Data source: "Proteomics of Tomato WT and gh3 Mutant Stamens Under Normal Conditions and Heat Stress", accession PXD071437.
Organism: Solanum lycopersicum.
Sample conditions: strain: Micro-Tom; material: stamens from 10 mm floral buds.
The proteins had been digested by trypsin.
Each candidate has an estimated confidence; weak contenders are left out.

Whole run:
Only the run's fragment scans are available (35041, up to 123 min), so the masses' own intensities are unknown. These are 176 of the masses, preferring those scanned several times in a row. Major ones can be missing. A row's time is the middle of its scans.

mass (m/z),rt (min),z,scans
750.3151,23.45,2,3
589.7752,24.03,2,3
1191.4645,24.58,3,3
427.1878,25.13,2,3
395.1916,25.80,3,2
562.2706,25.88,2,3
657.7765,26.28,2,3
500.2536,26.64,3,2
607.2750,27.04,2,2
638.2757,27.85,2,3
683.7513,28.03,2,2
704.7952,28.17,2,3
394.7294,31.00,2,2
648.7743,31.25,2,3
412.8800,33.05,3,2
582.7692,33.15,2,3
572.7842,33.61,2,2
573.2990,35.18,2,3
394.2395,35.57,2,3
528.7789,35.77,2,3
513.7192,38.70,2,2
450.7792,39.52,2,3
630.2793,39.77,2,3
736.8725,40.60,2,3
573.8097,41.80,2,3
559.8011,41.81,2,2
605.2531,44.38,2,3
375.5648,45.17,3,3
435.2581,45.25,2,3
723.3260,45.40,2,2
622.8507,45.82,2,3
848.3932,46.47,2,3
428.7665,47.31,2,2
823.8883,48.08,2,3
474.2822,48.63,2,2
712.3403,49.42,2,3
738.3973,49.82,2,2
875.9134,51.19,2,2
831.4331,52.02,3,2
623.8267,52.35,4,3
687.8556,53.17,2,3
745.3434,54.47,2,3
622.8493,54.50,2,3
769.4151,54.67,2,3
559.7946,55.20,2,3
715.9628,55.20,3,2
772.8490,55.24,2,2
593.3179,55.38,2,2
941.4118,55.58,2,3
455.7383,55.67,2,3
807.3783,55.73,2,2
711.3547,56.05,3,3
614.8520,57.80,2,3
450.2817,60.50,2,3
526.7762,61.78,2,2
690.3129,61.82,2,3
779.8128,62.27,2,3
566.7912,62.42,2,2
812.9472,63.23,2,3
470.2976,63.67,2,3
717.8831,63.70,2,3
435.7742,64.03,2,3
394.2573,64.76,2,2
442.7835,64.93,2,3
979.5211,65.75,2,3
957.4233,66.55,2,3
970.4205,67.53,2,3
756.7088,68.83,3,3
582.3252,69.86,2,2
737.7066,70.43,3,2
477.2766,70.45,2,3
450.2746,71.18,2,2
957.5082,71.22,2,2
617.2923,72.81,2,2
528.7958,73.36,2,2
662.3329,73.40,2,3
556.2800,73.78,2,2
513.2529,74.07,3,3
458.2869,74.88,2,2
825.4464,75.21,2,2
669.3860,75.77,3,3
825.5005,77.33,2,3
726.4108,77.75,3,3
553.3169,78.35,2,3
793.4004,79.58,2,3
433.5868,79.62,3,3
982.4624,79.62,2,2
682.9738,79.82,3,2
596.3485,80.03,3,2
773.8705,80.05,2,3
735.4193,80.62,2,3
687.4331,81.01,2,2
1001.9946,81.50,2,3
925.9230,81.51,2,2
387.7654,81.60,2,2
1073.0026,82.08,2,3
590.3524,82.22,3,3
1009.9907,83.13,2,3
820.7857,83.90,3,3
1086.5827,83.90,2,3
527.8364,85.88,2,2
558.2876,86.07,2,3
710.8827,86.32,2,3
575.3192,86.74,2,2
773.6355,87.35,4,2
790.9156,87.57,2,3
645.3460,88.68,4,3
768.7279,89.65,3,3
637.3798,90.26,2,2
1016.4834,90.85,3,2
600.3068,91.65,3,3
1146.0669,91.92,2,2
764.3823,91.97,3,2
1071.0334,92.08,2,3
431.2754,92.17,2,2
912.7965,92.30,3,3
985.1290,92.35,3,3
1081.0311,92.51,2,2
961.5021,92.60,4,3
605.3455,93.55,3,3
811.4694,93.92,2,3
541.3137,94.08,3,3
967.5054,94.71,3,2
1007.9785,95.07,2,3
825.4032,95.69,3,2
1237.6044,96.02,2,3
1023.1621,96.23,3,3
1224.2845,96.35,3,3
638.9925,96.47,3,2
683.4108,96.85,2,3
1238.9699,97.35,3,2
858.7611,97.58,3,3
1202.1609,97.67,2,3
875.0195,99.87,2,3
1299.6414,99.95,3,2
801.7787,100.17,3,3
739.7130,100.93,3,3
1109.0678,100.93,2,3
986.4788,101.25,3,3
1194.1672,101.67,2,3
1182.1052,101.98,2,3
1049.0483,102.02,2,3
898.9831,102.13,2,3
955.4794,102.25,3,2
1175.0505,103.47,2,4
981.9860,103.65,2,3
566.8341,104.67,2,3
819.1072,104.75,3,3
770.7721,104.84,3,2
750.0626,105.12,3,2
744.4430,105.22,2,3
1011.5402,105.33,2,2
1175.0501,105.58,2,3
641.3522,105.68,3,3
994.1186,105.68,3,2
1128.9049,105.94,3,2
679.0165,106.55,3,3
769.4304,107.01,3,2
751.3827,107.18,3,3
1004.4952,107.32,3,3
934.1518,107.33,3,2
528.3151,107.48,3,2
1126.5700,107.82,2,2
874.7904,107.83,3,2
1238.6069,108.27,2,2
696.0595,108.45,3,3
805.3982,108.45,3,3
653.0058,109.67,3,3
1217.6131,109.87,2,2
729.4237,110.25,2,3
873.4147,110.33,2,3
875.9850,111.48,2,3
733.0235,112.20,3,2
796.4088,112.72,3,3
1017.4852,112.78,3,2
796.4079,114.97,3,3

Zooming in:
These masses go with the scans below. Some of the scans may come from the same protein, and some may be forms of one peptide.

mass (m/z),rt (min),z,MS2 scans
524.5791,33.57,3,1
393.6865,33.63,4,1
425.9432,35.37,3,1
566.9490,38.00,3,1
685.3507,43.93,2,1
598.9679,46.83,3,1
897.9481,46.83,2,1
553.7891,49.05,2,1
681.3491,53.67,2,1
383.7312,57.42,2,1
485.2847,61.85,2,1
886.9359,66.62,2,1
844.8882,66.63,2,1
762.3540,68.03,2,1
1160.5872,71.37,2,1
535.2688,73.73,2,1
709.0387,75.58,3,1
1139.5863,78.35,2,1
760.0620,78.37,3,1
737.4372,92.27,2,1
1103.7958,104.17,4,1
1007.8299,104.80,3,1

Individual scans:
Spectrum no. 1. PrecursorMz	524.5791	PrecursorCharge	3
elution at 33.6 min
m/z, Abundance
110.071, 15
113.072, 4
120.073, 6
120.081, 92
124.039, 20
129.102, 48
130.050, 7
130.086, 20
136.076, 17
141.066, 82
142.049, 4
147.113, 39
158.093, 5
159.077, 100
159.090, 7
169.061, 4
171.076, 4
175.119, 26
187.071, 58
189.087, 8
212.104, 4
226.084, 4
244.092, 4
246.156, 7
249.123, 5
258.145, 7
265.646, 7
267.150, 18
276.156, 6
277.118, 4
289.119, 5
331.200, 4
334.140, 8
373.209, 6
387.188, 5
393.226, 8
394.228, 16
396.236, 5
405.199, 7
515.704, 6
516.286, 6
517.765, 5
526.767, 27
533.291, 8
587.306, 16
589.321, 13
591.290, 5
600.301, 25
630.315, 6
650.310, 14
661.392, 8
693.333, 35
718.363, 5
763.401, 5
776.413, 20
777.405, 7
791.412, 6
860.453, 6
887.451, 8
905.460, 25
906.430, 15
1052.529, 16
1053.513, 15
ID: GEGEFFEDKKEEK - 0.99
From: Large ribosomal subunit protein uL6 N-terminal domain-containing protein (LOC101250600, A0A3Q7GMA5)
Explained peaks:
159.077,a2
120.081,Imm-F
187.071,b2
129.102,y1-H2O
147.113,y1
693.333,y11++
526.767,y8++
905.460,y7
600.301,y9++
776.413,y6
130.086,y1-NH3
267.150,y4++
1052.529,y8
533.291,y4
661.392,y5
887.451,y7-H2O
334.140,internal GEF
258.145,y2-H2O
405.199,y3
276.156,y2
387.188,y3-H2O
517.765,y8-H2O++
591.290,y9-H2O++
249.123,internal EF-CO
169.061,b2-H2O
331.200,y5++
226.084,b3-H2O
277.118,internal EF
244.092,b3

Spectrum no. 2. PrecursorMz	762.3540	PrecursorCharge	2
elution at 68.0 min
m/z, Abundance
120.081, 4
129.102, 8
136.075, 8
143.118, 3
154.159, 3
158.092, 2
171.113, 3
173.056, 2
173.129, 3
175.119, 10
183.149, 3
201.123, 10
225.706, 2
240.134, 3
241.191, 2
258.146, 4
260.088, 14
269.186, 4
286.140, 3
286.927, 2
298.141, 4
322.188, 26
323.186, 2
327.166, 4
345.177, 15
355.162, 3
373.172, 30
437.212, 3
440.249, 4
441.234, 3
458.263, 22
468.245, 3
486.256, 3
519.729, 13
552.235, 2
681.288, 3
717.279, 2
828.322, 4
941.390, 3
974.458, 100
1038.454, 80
ID: LSDGIPLM[Oxidation]EDDFR - 0.99
From: UDP-glucuronate decarboxylase (LOC101263507, A0A3Q7FZG5)
Explained peaks:
974.458,y8-CH4SO
1038.454,y8
373.172,b4
322.188,y2
458.263,a5
345.177,a4
260.088,internal SDG
519.729,y8++
175.119,y1
201.123,b2
120.081,Imm-F
298.141,b3-H2O
828.322,y6
437.212,y3
681.288,y5
486.256,b5
143.118,internal GI-CO
941.390,y7
286.140,internal DGI
171.113,internal GI
173.129,a2
355.162,b4-H2O
468.245,b5-H2O
717.279,internal PLM[Oxidation]EDD
552.235,y4
158.092,y1-NH3
173.056,internal DG

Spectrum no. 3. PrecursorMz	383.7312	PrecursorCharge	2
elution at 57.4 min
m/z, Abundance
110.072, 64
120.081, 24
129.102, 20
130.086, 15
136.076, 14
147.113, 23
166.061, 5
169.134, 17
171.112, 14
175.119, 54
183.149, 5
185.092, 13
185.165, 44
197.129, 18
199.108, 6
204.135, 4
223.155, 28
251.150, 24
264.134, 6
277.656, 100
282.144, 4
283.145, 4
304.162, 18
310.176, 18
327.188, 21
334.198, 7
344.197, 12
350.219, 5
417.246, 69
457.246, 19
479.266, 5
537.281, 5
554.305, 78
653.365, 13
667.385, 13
ID: LVHGNVK - 0.40; IVHGNVK - 0.40
From: Uncharacterized protein (A0A3Q7HRC0), if the peptide is right
Explained peaks (top candidate):
277.656,y5++
554.305,y5
417.246,y4
110.072,Imm-H
185.165,a2
147.113,y1
327.188,y6++
129.102,y1-H2O
130.086,y1-NH3
537.281,y5-NH3
350.219,b3

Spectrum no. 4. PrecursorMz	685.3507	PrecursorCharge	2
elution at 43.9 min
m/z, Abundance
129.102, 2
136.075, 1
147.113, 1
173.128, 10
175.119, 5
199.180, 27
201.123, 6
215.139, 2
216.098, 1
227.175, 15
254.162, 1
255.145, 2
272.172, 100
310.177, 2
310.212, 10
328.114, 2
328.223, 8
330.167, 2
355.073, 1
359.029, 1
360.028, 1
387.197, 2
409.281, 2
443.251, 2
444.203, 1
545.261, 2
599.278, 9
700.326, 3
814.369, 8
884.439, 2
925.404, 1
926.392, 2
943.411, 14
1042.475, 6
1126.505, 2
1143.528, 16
ID: IITVENTPDDPR - 0.99
From: UDP-glucuronate decarboxylase (LOC101263507, A0A3Q7FZG5)
Explained peaks:
272.172,y2
199.180,a2
1143.528,y10
227.175,b2
943.411,y8
173.128,internal TV-CO
310.212,b3-H2O
599.278,y5
814.369,y7
328.223,b3
201.123,internal TV
1042.475,y9
175.119,y1
700.326,y6
255.145,y2-NH3
215.139,internal IT
409.281,b4-H2O
330.167,internal TVE
328.114,internal PDD
926.392,y8-NH3
1126.505,y10-NH3
387.197,y3
443.251,internal ITVE
925.404,y8-H2O
254.162,y2-H2O
216.098,internal NT

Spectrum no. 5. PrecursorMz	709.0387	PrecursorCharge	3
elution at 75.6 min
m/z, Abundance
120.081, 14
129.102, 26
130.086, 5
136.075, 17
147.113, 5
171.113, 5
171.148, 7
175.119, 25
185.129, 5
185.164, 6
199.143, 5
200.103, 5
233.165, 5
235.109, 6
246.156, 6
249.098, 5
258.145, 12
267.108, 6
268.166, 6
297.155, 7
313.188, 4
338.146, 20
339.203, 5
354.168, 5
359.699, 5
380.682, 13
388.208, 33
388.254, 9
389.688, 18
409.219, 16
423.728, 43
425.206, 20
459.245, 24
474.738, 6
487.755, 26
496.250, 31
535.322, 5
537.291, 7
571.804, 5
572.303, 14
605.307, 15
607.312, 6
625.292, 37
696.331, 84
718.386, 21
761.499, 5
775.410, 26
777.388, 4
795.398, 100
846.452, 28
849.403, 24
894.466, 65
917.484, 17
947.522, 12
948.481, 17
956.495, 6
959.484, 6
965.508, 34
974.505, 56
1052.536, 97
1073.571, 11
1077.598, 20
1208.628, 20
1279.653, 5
ID: EHAPVALGAAGVSAVVAESYAR - 0.98
From: 3-isopropylmalate dehydratase (LOC101250813, A0A3Q7GXH5)
Explained peaks:
795.398,y7
1052.536,y10
696.331,y6
894.466,y8
974.505,b11
423.728,b9++
625.292,y5
965.508,y9
388.208,b8++
496.250,y4
846.452,b9
775.410,b8
487.755,b11++
175.119,y1
459.245,b10++
718.386,b7
338.146,b3
1208.628,y12
389.688,y7-NH3++
948.481,y9-NH3
136.075,Imm-Y
917.484,b10
409.219,y3
605.307,b6
258.145,internal VSA
1073.571,b12
537.291,b12++
171.148,internal VV-CO
267.108,b2
235.109,internal YA
956.495,b11-H2O
246.156,y2
268.166,internal APV
474.738,y9-NH3++
359.699,b7++
171.113,internal VA
1279.653,y13
571.804,b13-H2O++
249.098,b2-H2O
200.103,internal GAA
339.203,internal APVA
199.143,internal VV
185.129,internal AL
313.188,internal ALGA
777.388,y7-H2O

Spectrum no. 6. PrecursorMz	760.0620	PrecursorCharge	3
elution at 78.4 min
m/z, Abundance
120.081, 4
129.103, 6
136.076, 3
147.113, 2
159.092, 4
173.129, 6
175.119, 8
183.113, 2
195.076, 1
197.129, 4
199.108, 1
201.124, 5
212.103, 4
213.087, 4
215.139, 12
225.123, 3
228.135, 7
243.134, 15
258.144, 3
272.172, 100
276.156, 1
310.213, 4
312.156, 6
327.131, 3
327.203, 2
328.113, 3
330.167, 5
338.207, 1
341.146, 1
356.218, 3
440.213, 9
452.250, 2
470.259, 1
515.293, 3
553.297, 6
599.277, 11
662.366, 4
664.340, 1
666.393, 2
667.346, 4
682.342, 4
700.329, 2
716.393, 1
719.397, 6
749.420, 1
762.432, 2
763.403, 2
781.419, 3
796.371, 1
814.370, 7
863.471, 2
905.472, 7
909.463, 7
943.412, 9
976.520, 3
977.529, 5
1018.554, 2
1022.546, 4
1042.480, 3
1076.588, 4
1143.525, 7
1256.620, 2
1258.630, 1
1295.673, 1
Relative to scan 4, the neutral mass is about 908.48 Da heavier. The peaks in common include that scan's y1, y2, y5, y6, y7, y8, y9 and y10.
ID: ELINPDVQIITVENTPDDPR - 0.90
From: UDP-glucuronate decarboxylase (LOC101263507, A0A3Q7FZG5)
Explained peaks:
272.172,y2
243.134,b2
215.139,a2
599.277,y5
943.412,y8
440.213,internal INPD
175.119,y1
909.463,b8
1143.525,y10
814.370,y7
228.135,internal IN
312.156,internal PDV
553.297,internal PDVQI
173.129,internal TV-CO
201.124,internal TV
330.167,internal TVE
682.342,b6
213.087,internal PD
212.103,internal NP
1022.546,b9
781.419,b7
1042.480,y9
225.123,b2-H2O
327.131,internal NPD
356.218,b3
328.113,internal PDD
183.113,internal TV-H2O
763.403,b7-H2O
1256.620,y11
700.329,y6
452.250,b4-H2O
199.108,internal TP
338.207,b3-H2O
664.340,b6-H2O
470.259,b4

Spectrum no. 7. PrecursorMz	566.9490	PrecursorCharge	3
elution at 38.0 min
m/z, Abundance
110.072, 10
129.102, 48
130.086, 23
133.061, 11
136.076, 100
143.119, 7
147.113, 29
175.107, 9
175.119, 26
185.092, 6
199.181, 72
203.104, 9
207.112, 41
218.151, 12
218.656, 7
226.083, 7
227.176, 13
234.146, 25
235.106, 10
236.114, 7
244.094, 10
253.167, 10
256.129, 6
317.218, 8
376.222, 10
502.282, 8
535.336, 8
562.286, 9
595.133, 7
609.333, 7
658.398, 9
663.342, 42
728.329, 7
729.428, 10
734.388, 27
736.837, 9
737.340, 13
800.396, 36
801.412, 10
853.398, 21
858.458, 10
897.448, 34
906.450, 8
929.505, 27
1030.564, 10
ID: LLDQNDSIHTADAASK - 0.90
From: Uncharacterized protein (A0A3Q7IIM9)
Explained peaks:
199.181,a2
129.102,y1-H2O
663.342,y7
800.396,y8
147.113,y1
234.146,y2
130.086,y1-NH3
227.176,b2
737.340,y14++ 13C
110.072,Imm-H
376.222,y4
562.286,y6
736.837,y14++
728.329,y14-NH3++

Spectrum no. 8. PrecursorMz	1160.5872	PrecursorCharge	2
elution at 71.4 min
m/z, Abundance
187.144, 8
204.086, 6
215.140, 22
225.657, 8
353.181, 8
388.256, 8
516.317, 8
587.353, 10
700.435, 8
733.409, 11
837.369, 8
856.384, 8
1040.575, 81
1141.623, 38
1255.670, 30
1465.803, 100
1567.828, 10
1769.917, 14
ID: TLSSYSDTPINTPQDLAQAAVK - 0.90
From: Pectinesterase inhibitor domain-containing protein (LOC101244503, A0A3Q7H9C7)
Explained peaks:
1465.803,y14
1040.575,y10
1141.623,y11
1255.670,y12
215.140,b2
733.409,y14++
587.353,y6
388.256,y4
187.144,a2
516.317,y5
700.435,y7
837.369,b8-H2O

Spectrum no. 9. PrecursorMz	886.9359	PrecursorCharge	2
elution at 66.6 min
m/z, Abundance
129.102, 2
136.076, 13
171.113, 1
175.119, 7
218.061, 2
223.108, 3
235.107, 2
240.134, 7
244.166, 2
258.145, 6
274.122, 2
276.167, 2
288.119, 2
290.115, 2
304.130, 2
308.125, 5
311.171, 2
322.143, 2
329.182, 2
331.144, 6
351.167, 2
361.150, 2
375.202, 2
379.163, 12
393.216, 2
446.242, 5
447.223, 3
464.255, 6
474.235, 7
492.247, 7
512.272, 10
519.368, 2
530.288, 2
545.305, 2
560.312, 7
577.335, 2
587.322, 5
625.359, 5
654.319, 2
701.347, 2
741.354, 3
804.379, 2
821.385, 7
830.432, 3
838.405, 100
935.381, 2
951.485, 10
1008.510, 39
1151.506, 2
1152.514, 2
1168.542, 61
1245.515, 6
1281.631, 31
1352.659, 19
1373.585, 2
ID: LGSYALC[Carbamidomethyl]GLPSSYQTR - 0.99
From: 3-isopropylmalate dehydratase (LOC101250813, A0A3Q7GXH5)
Explained peaks:
838.405,y7
1168.542,y10
1008.510,y9
1281.631,y11
1352.659,y12
136.076,Imm-Y
379.163,internal SYQ
951.485,y8
492.247,b5
821.385,y7-NH3
240.134,b3-H2O
474.235,b5-H2O
175.119,y1
331.144,internal LC[Carbamidomethyl]G
464.255,a5
258.145,b3
308.125,internal GSY
587.322,b6-H2O
741.354,y6
361.150,internal SYQ-H2O
654.319,y5
804.379,b8-H2O
1152.514,y10-NH3 13C
276.167,y2
1151.506,y10-NH3
274.122,internal LC[Carbamidomethyl]
235.107,internal YA
290.115,internal GSY-H2O
322.143,internal SYA
218.061,internal C[Carbamidomethyl]G
304.130,internal SYA-H2O
171.113,b2

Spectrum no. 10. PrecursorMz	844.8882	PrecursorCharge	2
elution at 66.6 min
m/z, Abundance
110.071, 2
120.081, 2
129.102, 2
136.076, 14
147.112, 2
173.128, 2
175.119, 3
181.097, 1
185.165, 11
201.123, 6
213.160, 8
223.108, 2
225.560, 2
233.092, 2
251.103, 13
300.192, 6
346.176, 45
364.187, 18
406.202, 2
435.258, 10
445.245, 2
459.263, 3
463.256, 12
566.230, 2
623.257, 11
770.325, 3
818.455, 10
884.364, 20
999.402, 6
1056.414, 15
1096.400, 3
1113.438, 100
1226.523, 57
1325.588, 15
ID: YSIVIGGDNFGC[Carbamidomethyl]GSSR - 0.99
From: 3-isopropylmalate dehydratase (LOC101250813, A0A3Q7GXH5)
Explained peaks:
1113.438,y11
1226.523,y12
346.176,b3-H2O
884.364,y8
364.187,b3
1325.588,y13
1056.414,y10
136.076,Imm-Y
251.103,b2
463.256,b4
623.257,y6
185.165,internal IV-CO
435.258,a4
213.160,internal IV
300.192,internal SIV
201.123,internal SI
999.402,y9
175.119,y1
770.325,y7
223.108,a2
445.245,b4-H2O
233.092,b2-H2O
173.128,internal SI-CO
120.081,Imm-F
566.230,y5
406.202,y4

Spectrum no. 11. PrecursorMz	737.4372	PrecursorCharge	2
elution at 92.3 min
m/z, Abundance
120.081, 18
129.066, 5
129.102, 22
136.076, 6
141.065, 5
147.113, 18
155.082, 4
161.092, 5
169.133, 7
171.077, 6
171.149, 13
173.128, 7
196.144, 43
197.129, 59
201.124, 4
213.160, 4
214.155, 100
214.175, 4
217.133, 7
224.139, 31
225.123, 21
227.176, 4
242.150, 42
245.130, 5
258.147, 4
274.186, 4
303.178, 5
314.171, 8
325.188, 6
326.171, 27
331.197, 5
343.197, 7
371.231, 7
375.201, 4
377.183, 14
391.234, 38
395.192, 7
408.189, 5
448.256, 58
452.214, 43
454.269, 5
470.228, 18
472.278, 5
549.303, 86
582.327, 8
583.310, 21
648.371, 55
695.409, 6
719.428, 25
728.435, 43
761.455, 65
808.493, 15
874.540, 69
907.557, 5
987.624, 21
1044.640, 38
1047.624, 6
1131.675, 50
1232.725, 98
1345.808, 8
ID: QLTSGLLLVTGPFK - 0.99
From: Large ribosomal subunit protein uL6 N-terminal domain-containing protein (LOC101250600, A0A3Q7GMA5)
Explained peaks:
214.155,a2
1232.725,y12
549.303,y5
874.540,y8
761.455,y7
448.256,y4
648.371,y6
1131.675,y11
728.435,precursor-H2O++
242.150,b2
1044.640,y10
391.234,y3
224.139,b2-H2O
326.171,b3-NH3
129.102,y1-H2O
225.123,b2-NH3
583.310,b6-NH3
987.624,y9
120.081,Imm-F
470.228,b5-NH3
147.113,y1
808.493,b8-H2O
1345.808,y13
582.327,b6-H2O
343.197,b3
173.128,internal VT-CO
217.133,internal PF-CO
371.231,internal SGLL
695.409,b7-H2O
325.188,b3-H2O
907.557,b9-H2O
245.130,internal PF
227.176,internal LL
155.082,internal GP
201.124,internal VT
213.160,internal LV
258.147,internal SGL

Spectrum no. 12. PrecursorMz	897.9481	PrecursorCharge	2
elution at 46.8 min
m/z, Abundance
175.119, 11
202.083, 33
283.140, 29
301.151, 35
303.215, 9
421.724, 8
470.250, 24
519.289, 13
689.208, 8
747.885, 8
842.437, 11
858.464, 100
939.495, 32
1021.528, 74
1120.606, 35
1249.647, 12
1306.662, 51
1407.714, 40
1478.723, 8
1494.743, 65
ID: NSVSTGEVYPLESEKR - 0.99
From: 3-isopropylmalate dehydratase (LOC101250813, A0A3Q7GXH5)
Explained peaks:
858.464,y7
1021.528,y8
1494.743,y13
1306.662,y11
1407.714,y12
1120.606,y9
301.151,b3
202.083,b2
283.140,b3-H2O
519.289,y4
1249.647,y10
175.119,y1
303.215,y2
747.885,y13++

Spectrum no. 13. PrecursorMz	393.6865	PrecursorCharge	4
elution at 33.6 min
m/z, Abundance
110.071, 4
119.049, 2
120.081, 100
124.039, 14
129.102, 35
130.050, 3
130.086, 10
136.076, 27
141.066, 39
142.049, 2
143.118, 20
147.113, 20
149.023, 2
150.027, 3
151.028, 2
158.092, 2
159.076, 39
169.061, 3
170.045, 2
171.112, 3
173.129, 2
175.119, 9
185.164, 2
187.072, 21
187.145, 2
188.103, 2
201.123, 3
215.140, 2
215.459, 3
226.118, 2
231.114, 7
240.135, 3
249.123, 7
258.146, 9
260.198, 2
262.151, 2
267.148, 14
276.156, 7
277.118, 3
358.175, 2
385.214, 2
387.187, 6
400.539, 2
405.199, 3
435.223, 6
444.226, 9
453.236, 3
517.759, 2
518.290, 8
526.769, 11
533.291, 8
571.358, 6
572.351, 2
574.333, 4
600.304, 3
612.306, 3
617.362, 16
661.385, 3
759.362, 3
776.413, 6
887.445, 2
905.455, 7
The same neutral mass as scan 1, in a different charge state and at about the same time. Recurring here: that scan's y3, y4, y4++, y5, y6, y7, y8++ and y9++.
ID: GEGEFFEDKKEEK - 0.99
From: Large ribosomal subunit protein uL6 N-terminal domain-containing protein (LOC101250600, A0A3Q7GMA5)
Explained peaks:
120.081,Imm-F
159.076,a2
129.102,y1-H2O
187.072,b2
147.113,y1
267.148,y4++
526.769,y8++
130.086,y1-NH3
258.146,y2-H2O
444.226,y7-H2O++
533.291,y4
249.123,internal EF-CO
905.455,y7
276.156,y2
776.413,y6
387.187,y3-H2O
405.199,y3
661.385,y5
453.236,y7++
600.304,y9++
169.061,b2-H2O
277.118,internal EF
517.759,y8-H2O++
887.445,y7-H2O
400.539,y9+++

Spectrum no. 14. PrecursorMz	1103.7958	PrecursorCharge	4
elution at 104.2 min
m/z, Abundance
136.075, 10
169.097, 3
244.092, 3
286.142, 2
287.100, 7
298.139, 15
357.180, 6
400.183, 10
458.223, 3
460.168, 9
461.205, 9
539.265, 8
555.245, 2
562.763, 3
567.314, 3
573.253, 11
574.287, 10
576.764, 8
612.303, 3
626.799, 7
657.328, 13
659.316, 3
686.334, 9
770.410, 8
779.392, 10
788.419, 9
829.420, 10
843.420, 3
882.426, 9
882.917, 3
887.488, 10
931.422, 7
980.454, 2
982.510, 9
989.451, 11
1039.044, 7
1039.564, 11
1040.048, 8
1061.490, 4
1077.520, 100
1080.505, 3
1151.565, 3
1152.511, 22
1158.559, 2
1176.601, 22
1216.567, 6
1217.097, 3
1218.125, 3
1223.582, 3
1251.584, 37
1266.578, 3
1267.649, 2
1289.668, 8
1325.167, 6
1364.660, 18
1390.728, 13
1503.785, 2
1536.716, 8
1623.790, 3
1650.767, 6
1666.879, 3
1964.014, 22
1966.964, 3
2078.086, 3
ID: TATTFHGLC[Carbamidomethyl]YVLGDNIDTDQIIPAEYLTLVPSNPDEYKK - 0.99
From: 3-isopropylmalate dehydratase (LOC101250813, A0A3Q7GXH5)
Explained peaks:
1077.520,y9
1251.584,b11
1964.014,y17
1152.511,b10
1176.601,y10
1364.660,b12
298.139,internal PAE
1390.728,y12
989.451,b9
779.392,y6
400.183,internal LGDN
136.075,Imm-Y
829.420,b8
574.287,internal PAEYL
460.168,internal DTDQ
461.205,internal PAEY
882.426,b16++
982.510,y17++
1536.716,b14
1289.668,y11
576.764,b10++
539.265,y9++
1039.044,y18++
931.422,b17-NH3++
287.100,internal GDN
357.180,b4-H2O
1216.567,b22-NH3++
1650.767,b15
1325.167,y23++
1223.582,a11
1666.879,y14
567.314,y4
244.092,internal DQ
169.097,internal PA
659.316,b6
458.223,internal TDQI
1158.559,y10-H2O
1503.785,y13
980.454,y8
1267.649,y22++
286.142,internal LGD

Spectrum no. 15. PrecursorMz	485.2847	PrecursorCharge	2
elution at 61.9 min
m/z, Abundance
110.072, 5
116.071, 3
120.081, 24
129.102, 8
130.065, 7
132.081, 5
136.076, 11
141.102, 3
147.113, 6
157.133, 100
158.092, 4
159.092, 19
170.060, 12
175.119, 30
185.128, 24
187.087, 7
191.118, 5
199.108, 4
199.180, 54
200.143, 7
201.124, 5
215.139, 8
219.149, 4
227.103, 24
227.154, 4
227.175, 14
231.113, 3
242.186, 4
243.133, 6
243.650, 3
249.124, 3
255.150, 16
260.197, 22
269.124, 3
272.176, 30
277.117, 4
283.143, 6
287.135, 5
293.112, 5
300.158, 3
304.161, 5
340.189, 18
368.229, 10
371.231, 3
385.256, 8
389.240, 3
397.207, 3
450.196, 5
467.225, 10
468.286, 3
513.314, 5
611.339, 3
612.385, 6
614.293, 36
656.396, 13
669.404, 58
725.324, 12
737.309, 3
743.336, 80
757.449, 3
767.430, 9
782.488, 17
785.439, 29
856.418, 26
ID: AIEGIPELK - 0.75; AIEAVPELK - 0.20
From: Large ribosomal subunit protein uL6 N-terminal domain-containing protein (LOC101250600, A0A3Q7GMA5), if the peptide is right
Explained peaks (top candidate):
157.133,a2
785.439,y7
185.128,b2
260.197,y2
340.189,internal IPE
656.396,y6
767.430,y7-H2O
129.102,y1-H2O
147.113,y1
242.186,y2-H2O
243.650,y4++
389.240,y3
371.231,y3-H2O
397.207,internal EGIP
468.286,y4-H2O
Apparently also in the isolation window: LLEFYER [z=2] - y1 175.119, b2 227.175, y2 304.161, y3 467.225, y4 614.293, y5 743.336, y6 856.418

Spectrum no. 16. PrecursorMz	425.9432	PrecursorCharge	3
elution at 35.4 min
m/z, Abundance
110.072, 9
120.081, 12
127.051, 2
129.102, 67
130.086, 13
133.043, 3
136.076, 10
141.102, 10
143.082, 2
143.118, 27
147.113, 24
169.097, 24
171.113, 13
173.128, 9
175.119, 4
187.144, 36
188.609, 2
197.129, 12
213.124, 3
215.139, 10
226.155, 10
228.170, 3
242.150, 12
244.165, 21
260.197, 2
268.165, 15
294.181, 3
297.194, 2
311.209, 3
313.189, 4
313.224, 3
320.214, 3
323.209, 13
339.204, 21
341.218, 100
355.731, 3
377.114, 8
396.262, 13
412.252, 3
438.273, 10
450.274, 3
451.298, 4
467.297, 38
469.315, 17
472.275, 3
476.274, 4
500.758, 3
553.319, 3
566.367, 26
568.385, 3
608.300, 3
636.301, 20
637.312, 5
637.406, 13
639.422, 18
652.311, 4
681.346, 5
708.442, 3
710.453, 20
ID: KPAVAVAAVKPPK - 0.99
From: Large ribosomal subunit protein uL6 N-terminal domain-containing protein (LOC101250600, A0A3Q7GMA5)
Explained peaks:
341.218,y3
129.102,y1-H2O
467.297,b5
566.367,b6
169.097,internal PA
147.113,y1
339.204,internal PAVA
244.165,y2
710.453,y7
639.422,y6
469.315,y4
268.165,internal PAV
637.406,b7
171.113,y3++
130.086,y1-NH3
396.262,b4
323.209,y3-H2O
242.150,internal AVA
141.102,internal PA-CO
226.155,b2
438.273,internal PAVAV
313.189,internal AVAA
450.274,b5-NH3
568.385,y5
355.731,y7++
708.442,b8
320.214,y6++
228.170,internal VK
143.082,internal AA
297.194,b3

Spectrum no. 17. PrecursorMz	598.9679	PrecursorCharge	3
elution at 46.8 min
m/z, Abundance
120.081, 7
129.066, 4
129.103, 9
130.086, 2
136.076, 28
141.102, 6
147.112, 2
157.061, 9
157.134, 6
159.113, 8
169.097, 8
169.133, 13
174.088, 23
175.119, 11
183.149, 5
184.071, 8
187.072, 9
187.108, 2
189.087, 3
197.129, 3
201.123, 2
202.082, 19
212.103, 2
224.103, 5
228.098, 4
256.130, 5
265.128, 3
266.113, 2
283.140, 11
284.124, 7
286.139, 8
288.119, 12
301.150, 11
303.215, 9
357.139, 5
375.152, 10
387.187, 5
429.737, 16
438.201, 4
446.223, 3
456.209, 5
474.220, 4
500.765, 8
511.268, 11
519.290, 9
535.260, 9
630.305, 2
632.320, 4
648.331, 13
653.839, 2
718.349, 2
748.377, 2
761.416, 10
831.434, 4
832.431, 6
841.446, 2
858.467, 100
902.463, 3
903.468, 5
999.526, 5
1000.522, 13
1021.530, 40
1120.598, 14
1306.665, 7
Same neutral mass as scan 12, at another charge and at about the same time. Shared peaks include that scan's b3, y1, y2, y4, y7, y8, y9 and y11.
ID: NSVSTGEVYPLESEKR - 0.99
From: 3-isopropylmalate dehydratase (LOC101250813, A0A3Q7GXH5)
Explained peaks:
858.467,y7
1021.530,y8
136.076,Imm-Y
174.088,a2
202.082,b2
429.737,y7++
1120.598,y9
648.331,y5
288.119,internal TGE
301.150,b3
283.140,b3-H2O
175.119,y1
511.268,y8++
375.152,internal STGE
761.416,y6
187.072,internal GE
519.290,y4
303.215,y2
169.097,internal SV-H2O
286.139,internal GEV
184.071,b2-H2O
159.113,internal SV-CO
1306.665,y11
284.124,b3-NH3
387.187,internal TGEV
474.220,internal ESEK
189.087,internal ST
653.839,y11++
841.446,y7-NH3
187.108,internal SV

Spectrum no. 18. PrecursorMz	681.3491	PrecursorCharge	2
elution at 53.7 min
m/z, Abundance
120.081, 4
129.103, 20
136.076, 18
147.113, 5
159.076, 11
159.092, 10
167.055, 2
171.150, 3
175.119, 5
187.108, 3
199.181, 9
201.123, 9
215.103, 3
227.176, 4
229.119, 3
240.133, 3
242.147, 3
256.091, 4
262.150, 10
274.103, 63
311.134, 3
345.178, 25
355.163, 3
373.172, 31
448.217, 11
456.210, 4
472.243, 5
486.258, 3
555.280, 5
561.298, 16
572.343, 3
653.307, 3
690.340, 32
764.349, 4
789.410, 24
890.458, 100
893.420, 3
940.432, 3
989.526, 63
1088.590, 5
ID: TGDVVTVEIGESR - 0.99
From: 3-isopropylmalate dehydratase (LOC101250813, A0A3Q7GXH5)
Explained peaks:
890.458,y8
274.103,b3
989.526,y9
690.340,y6
373.172,b4
345.178,a4
789.410,y7
561.298,y5
159.076,b2
448.217,y4
262.150,y2
201.123,internal VT
555.280,b6-H2O
175.119,y1
1088.590,y10
472.243,b5
256.091,b3-H2O
187.108,internal DV-CO
355.163,b4-H2O
215.103,internal DV
229.119,internal VE
486.258,y9-H2O++

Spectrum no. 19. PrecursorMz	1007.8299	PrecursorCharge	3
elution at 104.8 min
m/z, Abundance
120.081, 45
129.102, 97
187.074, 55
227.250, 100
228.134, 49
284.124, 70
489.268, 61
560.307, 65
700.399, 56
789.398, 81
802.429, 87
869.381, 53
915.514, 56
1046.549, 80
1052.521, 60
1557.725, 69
ID: LM[Oxidation]EGDNTGPINIGNPGEFTMLELAENVK isolated at M+2 - 0.50
From: UDP-glucuronate decarboxylase (LOC101263507, A0A3Q7FZG5), if the peptide is right
Explained peaks:
129.102,y1-H2O
802.429,y7
789.398,y14++
1046.549,y9
284.124,internal PGE
560.307,y5
489.268,y4
915.514,y8
228.134,internal IN
120.081,Imm-F

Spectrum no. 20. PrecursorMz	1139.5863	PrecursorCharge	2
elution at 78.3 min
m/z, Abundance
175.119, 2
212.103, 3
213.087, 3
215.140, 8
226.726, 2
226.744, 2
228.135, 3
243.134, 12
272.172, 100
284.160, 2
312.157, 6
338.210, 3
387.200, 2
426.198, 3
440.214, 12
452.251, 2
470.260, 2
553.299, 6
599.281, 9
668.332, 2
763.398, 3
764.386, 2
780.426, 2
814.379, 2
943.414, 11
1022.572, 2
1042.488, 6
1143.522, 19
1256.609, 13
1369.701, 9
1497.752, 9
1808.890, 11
Same neutral mass as scan 6, in a different charge state and at about the same time. The peaks in common include scan 6's y1, y2, y5, y7, y8, y9, y10 and y11.
ID: ELINPDVQIITVENTPDDPR - 0.99
From: UDP-glucuronate decarboxylase (LOC101263507, A0A3Q7FZG5)
Explained peaks:
272.172,y2
1143.522,y10
1256.609,y11
243.134,b2
440.214,internal INPD
1808.890,y16
943.414,y8
599.281,y5
1497.752,y13
1369.701,y12
215.140,a2
553.299,internal PDVQI
312.157,internal PDV
1042.488,y9
213.087,internal PD
228.135,internal IN
426.198,internal NPDV
212.103,internal NP
338.210,b3-H2O
763.398,b7-H2O
175.119,y1
387.200,y3
814.379,y7
1022.572,b9
470.260,b4
764.386,b7-NH3
452.251,b4-H2O

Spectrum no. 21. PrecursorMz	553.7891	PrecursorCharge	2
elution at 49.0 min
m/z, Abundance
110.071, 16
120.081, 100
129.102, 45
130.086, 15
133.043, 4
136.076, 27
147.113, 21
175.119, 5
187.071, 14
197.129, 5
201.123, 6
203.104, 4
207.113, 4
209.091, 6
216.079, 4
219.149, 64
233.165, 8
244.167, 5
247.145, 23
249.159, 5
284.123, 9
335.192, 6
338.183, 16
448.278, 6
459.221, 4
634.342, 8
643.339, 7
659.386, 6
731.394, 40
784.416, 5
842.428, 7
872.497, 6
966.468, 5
ID: FVEPGELTSK - 0.99
From: 3-isopropylmalate dehydratase (LOC101250813, A0A3Q7GXH5)
Explained peaks:
120.081,Imm-F
219.149,a2
129.102,y1-H2O
731.394,y7
247.145,b2
147.113,y1
130.086,y1-NH3
187.071,internal GE
284.123,internal EPG
634.342,y6
842.428,y8-H2O
335.192,y3
448.278,y4

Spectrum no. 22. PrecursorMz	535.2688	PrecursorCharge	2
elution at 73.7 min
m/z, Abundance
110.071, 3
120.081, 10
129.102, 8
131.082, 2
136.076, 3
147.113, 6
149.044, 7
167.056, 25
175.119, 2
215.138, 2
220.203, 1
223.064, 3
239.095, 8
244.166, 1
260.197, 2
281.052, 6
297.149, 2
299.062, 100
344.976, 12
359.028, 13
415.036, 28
ID: no confident match

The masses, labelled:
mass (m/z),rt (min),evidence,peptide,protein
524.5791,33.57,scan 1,GEGEFFEDKKEEK,Large ribosomal subunit protein uL6 N-terminal domain-containing protein (A0A3Q7GMA5)
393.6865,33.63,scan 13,GEGEFFEDKKEEK,Large ribosomal subunit protein uL6 N-terminal domain-containing protein (A0A3Q7GMA5)
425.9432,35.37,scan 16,KPAVAVAAVKPPK,Large ribosomal subunit protein uL6 N-terminal domain-containing protein (A0A3Q7GMA5)
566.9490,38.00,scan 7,LLDQNDSIHTADAASK,Uncharacterized protein (A0A3Q7IIM9)
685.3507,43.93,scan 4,IITVENTPDDPR,UDP-glucuronate decarboxylase (A0A3Q7FZG5)
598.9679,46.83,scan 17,NSVSTGEVYPLESEKR,3-isopropylmalate dehydratase (A0A3Q7GXH5)
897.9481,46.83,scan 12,NSVSTGEVYPLESEKR,3-isopropylmalate dehydratase (A0A3Q7GXH5)
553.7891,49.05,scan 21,FVEPGELTSK,3-isopropylmalate dehydratase (A0A3Q7GXH5)
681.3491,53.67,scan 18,TGDVVTVEIGESR,3-isopropylmalate dehydratase (A0A3Q7GXH5)
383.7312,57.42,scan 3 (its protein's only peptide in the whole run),LVHGNVK (only a guess),"Uncharacterized protein (A0A3Q7HRC0), if the peptide is right (rests on one peptide)"
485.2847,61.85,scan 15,AIEGIPELK (uncertain),"Large ribosomal subunit protein uL6 N-terminal domain-containing protein (A0A3Q7GMA5), if the peptide is right"
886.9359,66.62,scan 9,LGSYALC[Carbamidomethyl]GLPSSYQTR,3-isopropylmalate dehydratase (A0A3Q7GXH5)
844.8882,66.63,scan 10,YSIVIGGDNFGC[Carbamidomethyl]GSSR,3-isopropylmalate dehydratase (A0A3Q7GXH5)
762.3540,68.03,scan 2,LSDGIPLM[Oxidation]EDDFR,UDP-glucuronate decarboxylase (A0A3Q7FZG5)
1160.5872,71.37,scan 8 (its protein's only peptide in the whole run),TLSSYSDTPINTPQDLAQAAVK,Pectinesterase inhibitor domain-containing protein (A0A3Q7H9C7) (rests on one peptide)
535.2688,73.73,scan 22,unknown,-
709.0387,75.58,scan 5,EHAPVALGAAGVSAVVAESYAR,3-isopropylmalate dehydratase (A0A3Q7GXH5)
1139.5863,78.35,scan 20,ELINPDVQIITVENTPDDPR,UDP-glucuronate decarboxylase (A0A3Q7FZG5)
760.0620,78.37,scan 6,ELINPDVQIITVENTPDDPR,UDP-glucuronate decarboxylase (A0A3Q7FZG5)
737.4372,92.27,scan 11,QLTSGLLLVTGPFK,Large ribosomal subunit protein uL6 N-terminal domain-containing protein (A0A3Q7GMA5)
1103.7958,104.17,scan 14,TATTFHGLC[Carbamidomethyl]YVLGDNIDTDQIIPAEYLTLVPSNPDEYKK,3-isopropylmalate dehydratase (A0A3Q7GXH5)
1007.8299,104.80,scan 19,LM[Oxidation]EGDNTGPINIGNPGEFTMLELAENVK isolated at M+2 (only a guess),"UDP-glucuronate decarboxylase (A0A3Q7FZG5), if the peptide is right"

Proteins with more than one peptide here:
- Scans 1, 11, 13 and 16: 3 peptides of Large ribosomal subunit protein uL6 N-terminal domain-containing protein (LOC101250600, A0A3Q7GMA5). These scans cover residues 47-59, 108-121 and 168-180 of its 229 residues. Scan 15 may belong here too.
- Scans 2, 4, 6 and 20: 3 peptides of UDP-glucuronate decarboxylase (LOC101263507, A0A3Q7FZG5). These scans cover residues 282-301 and 322-334 of its 343 residues. Scan 19 may belong here too.
- Scans 5, 9, 10, 12, 14, 17, 18 and 21: 7 peptides of 3-isopropylmalate dehydratase (LOC101250813, A0A3Q7GXH5). These scans cover residues 73-175, 180-195 and 202-214 of its 256 residues.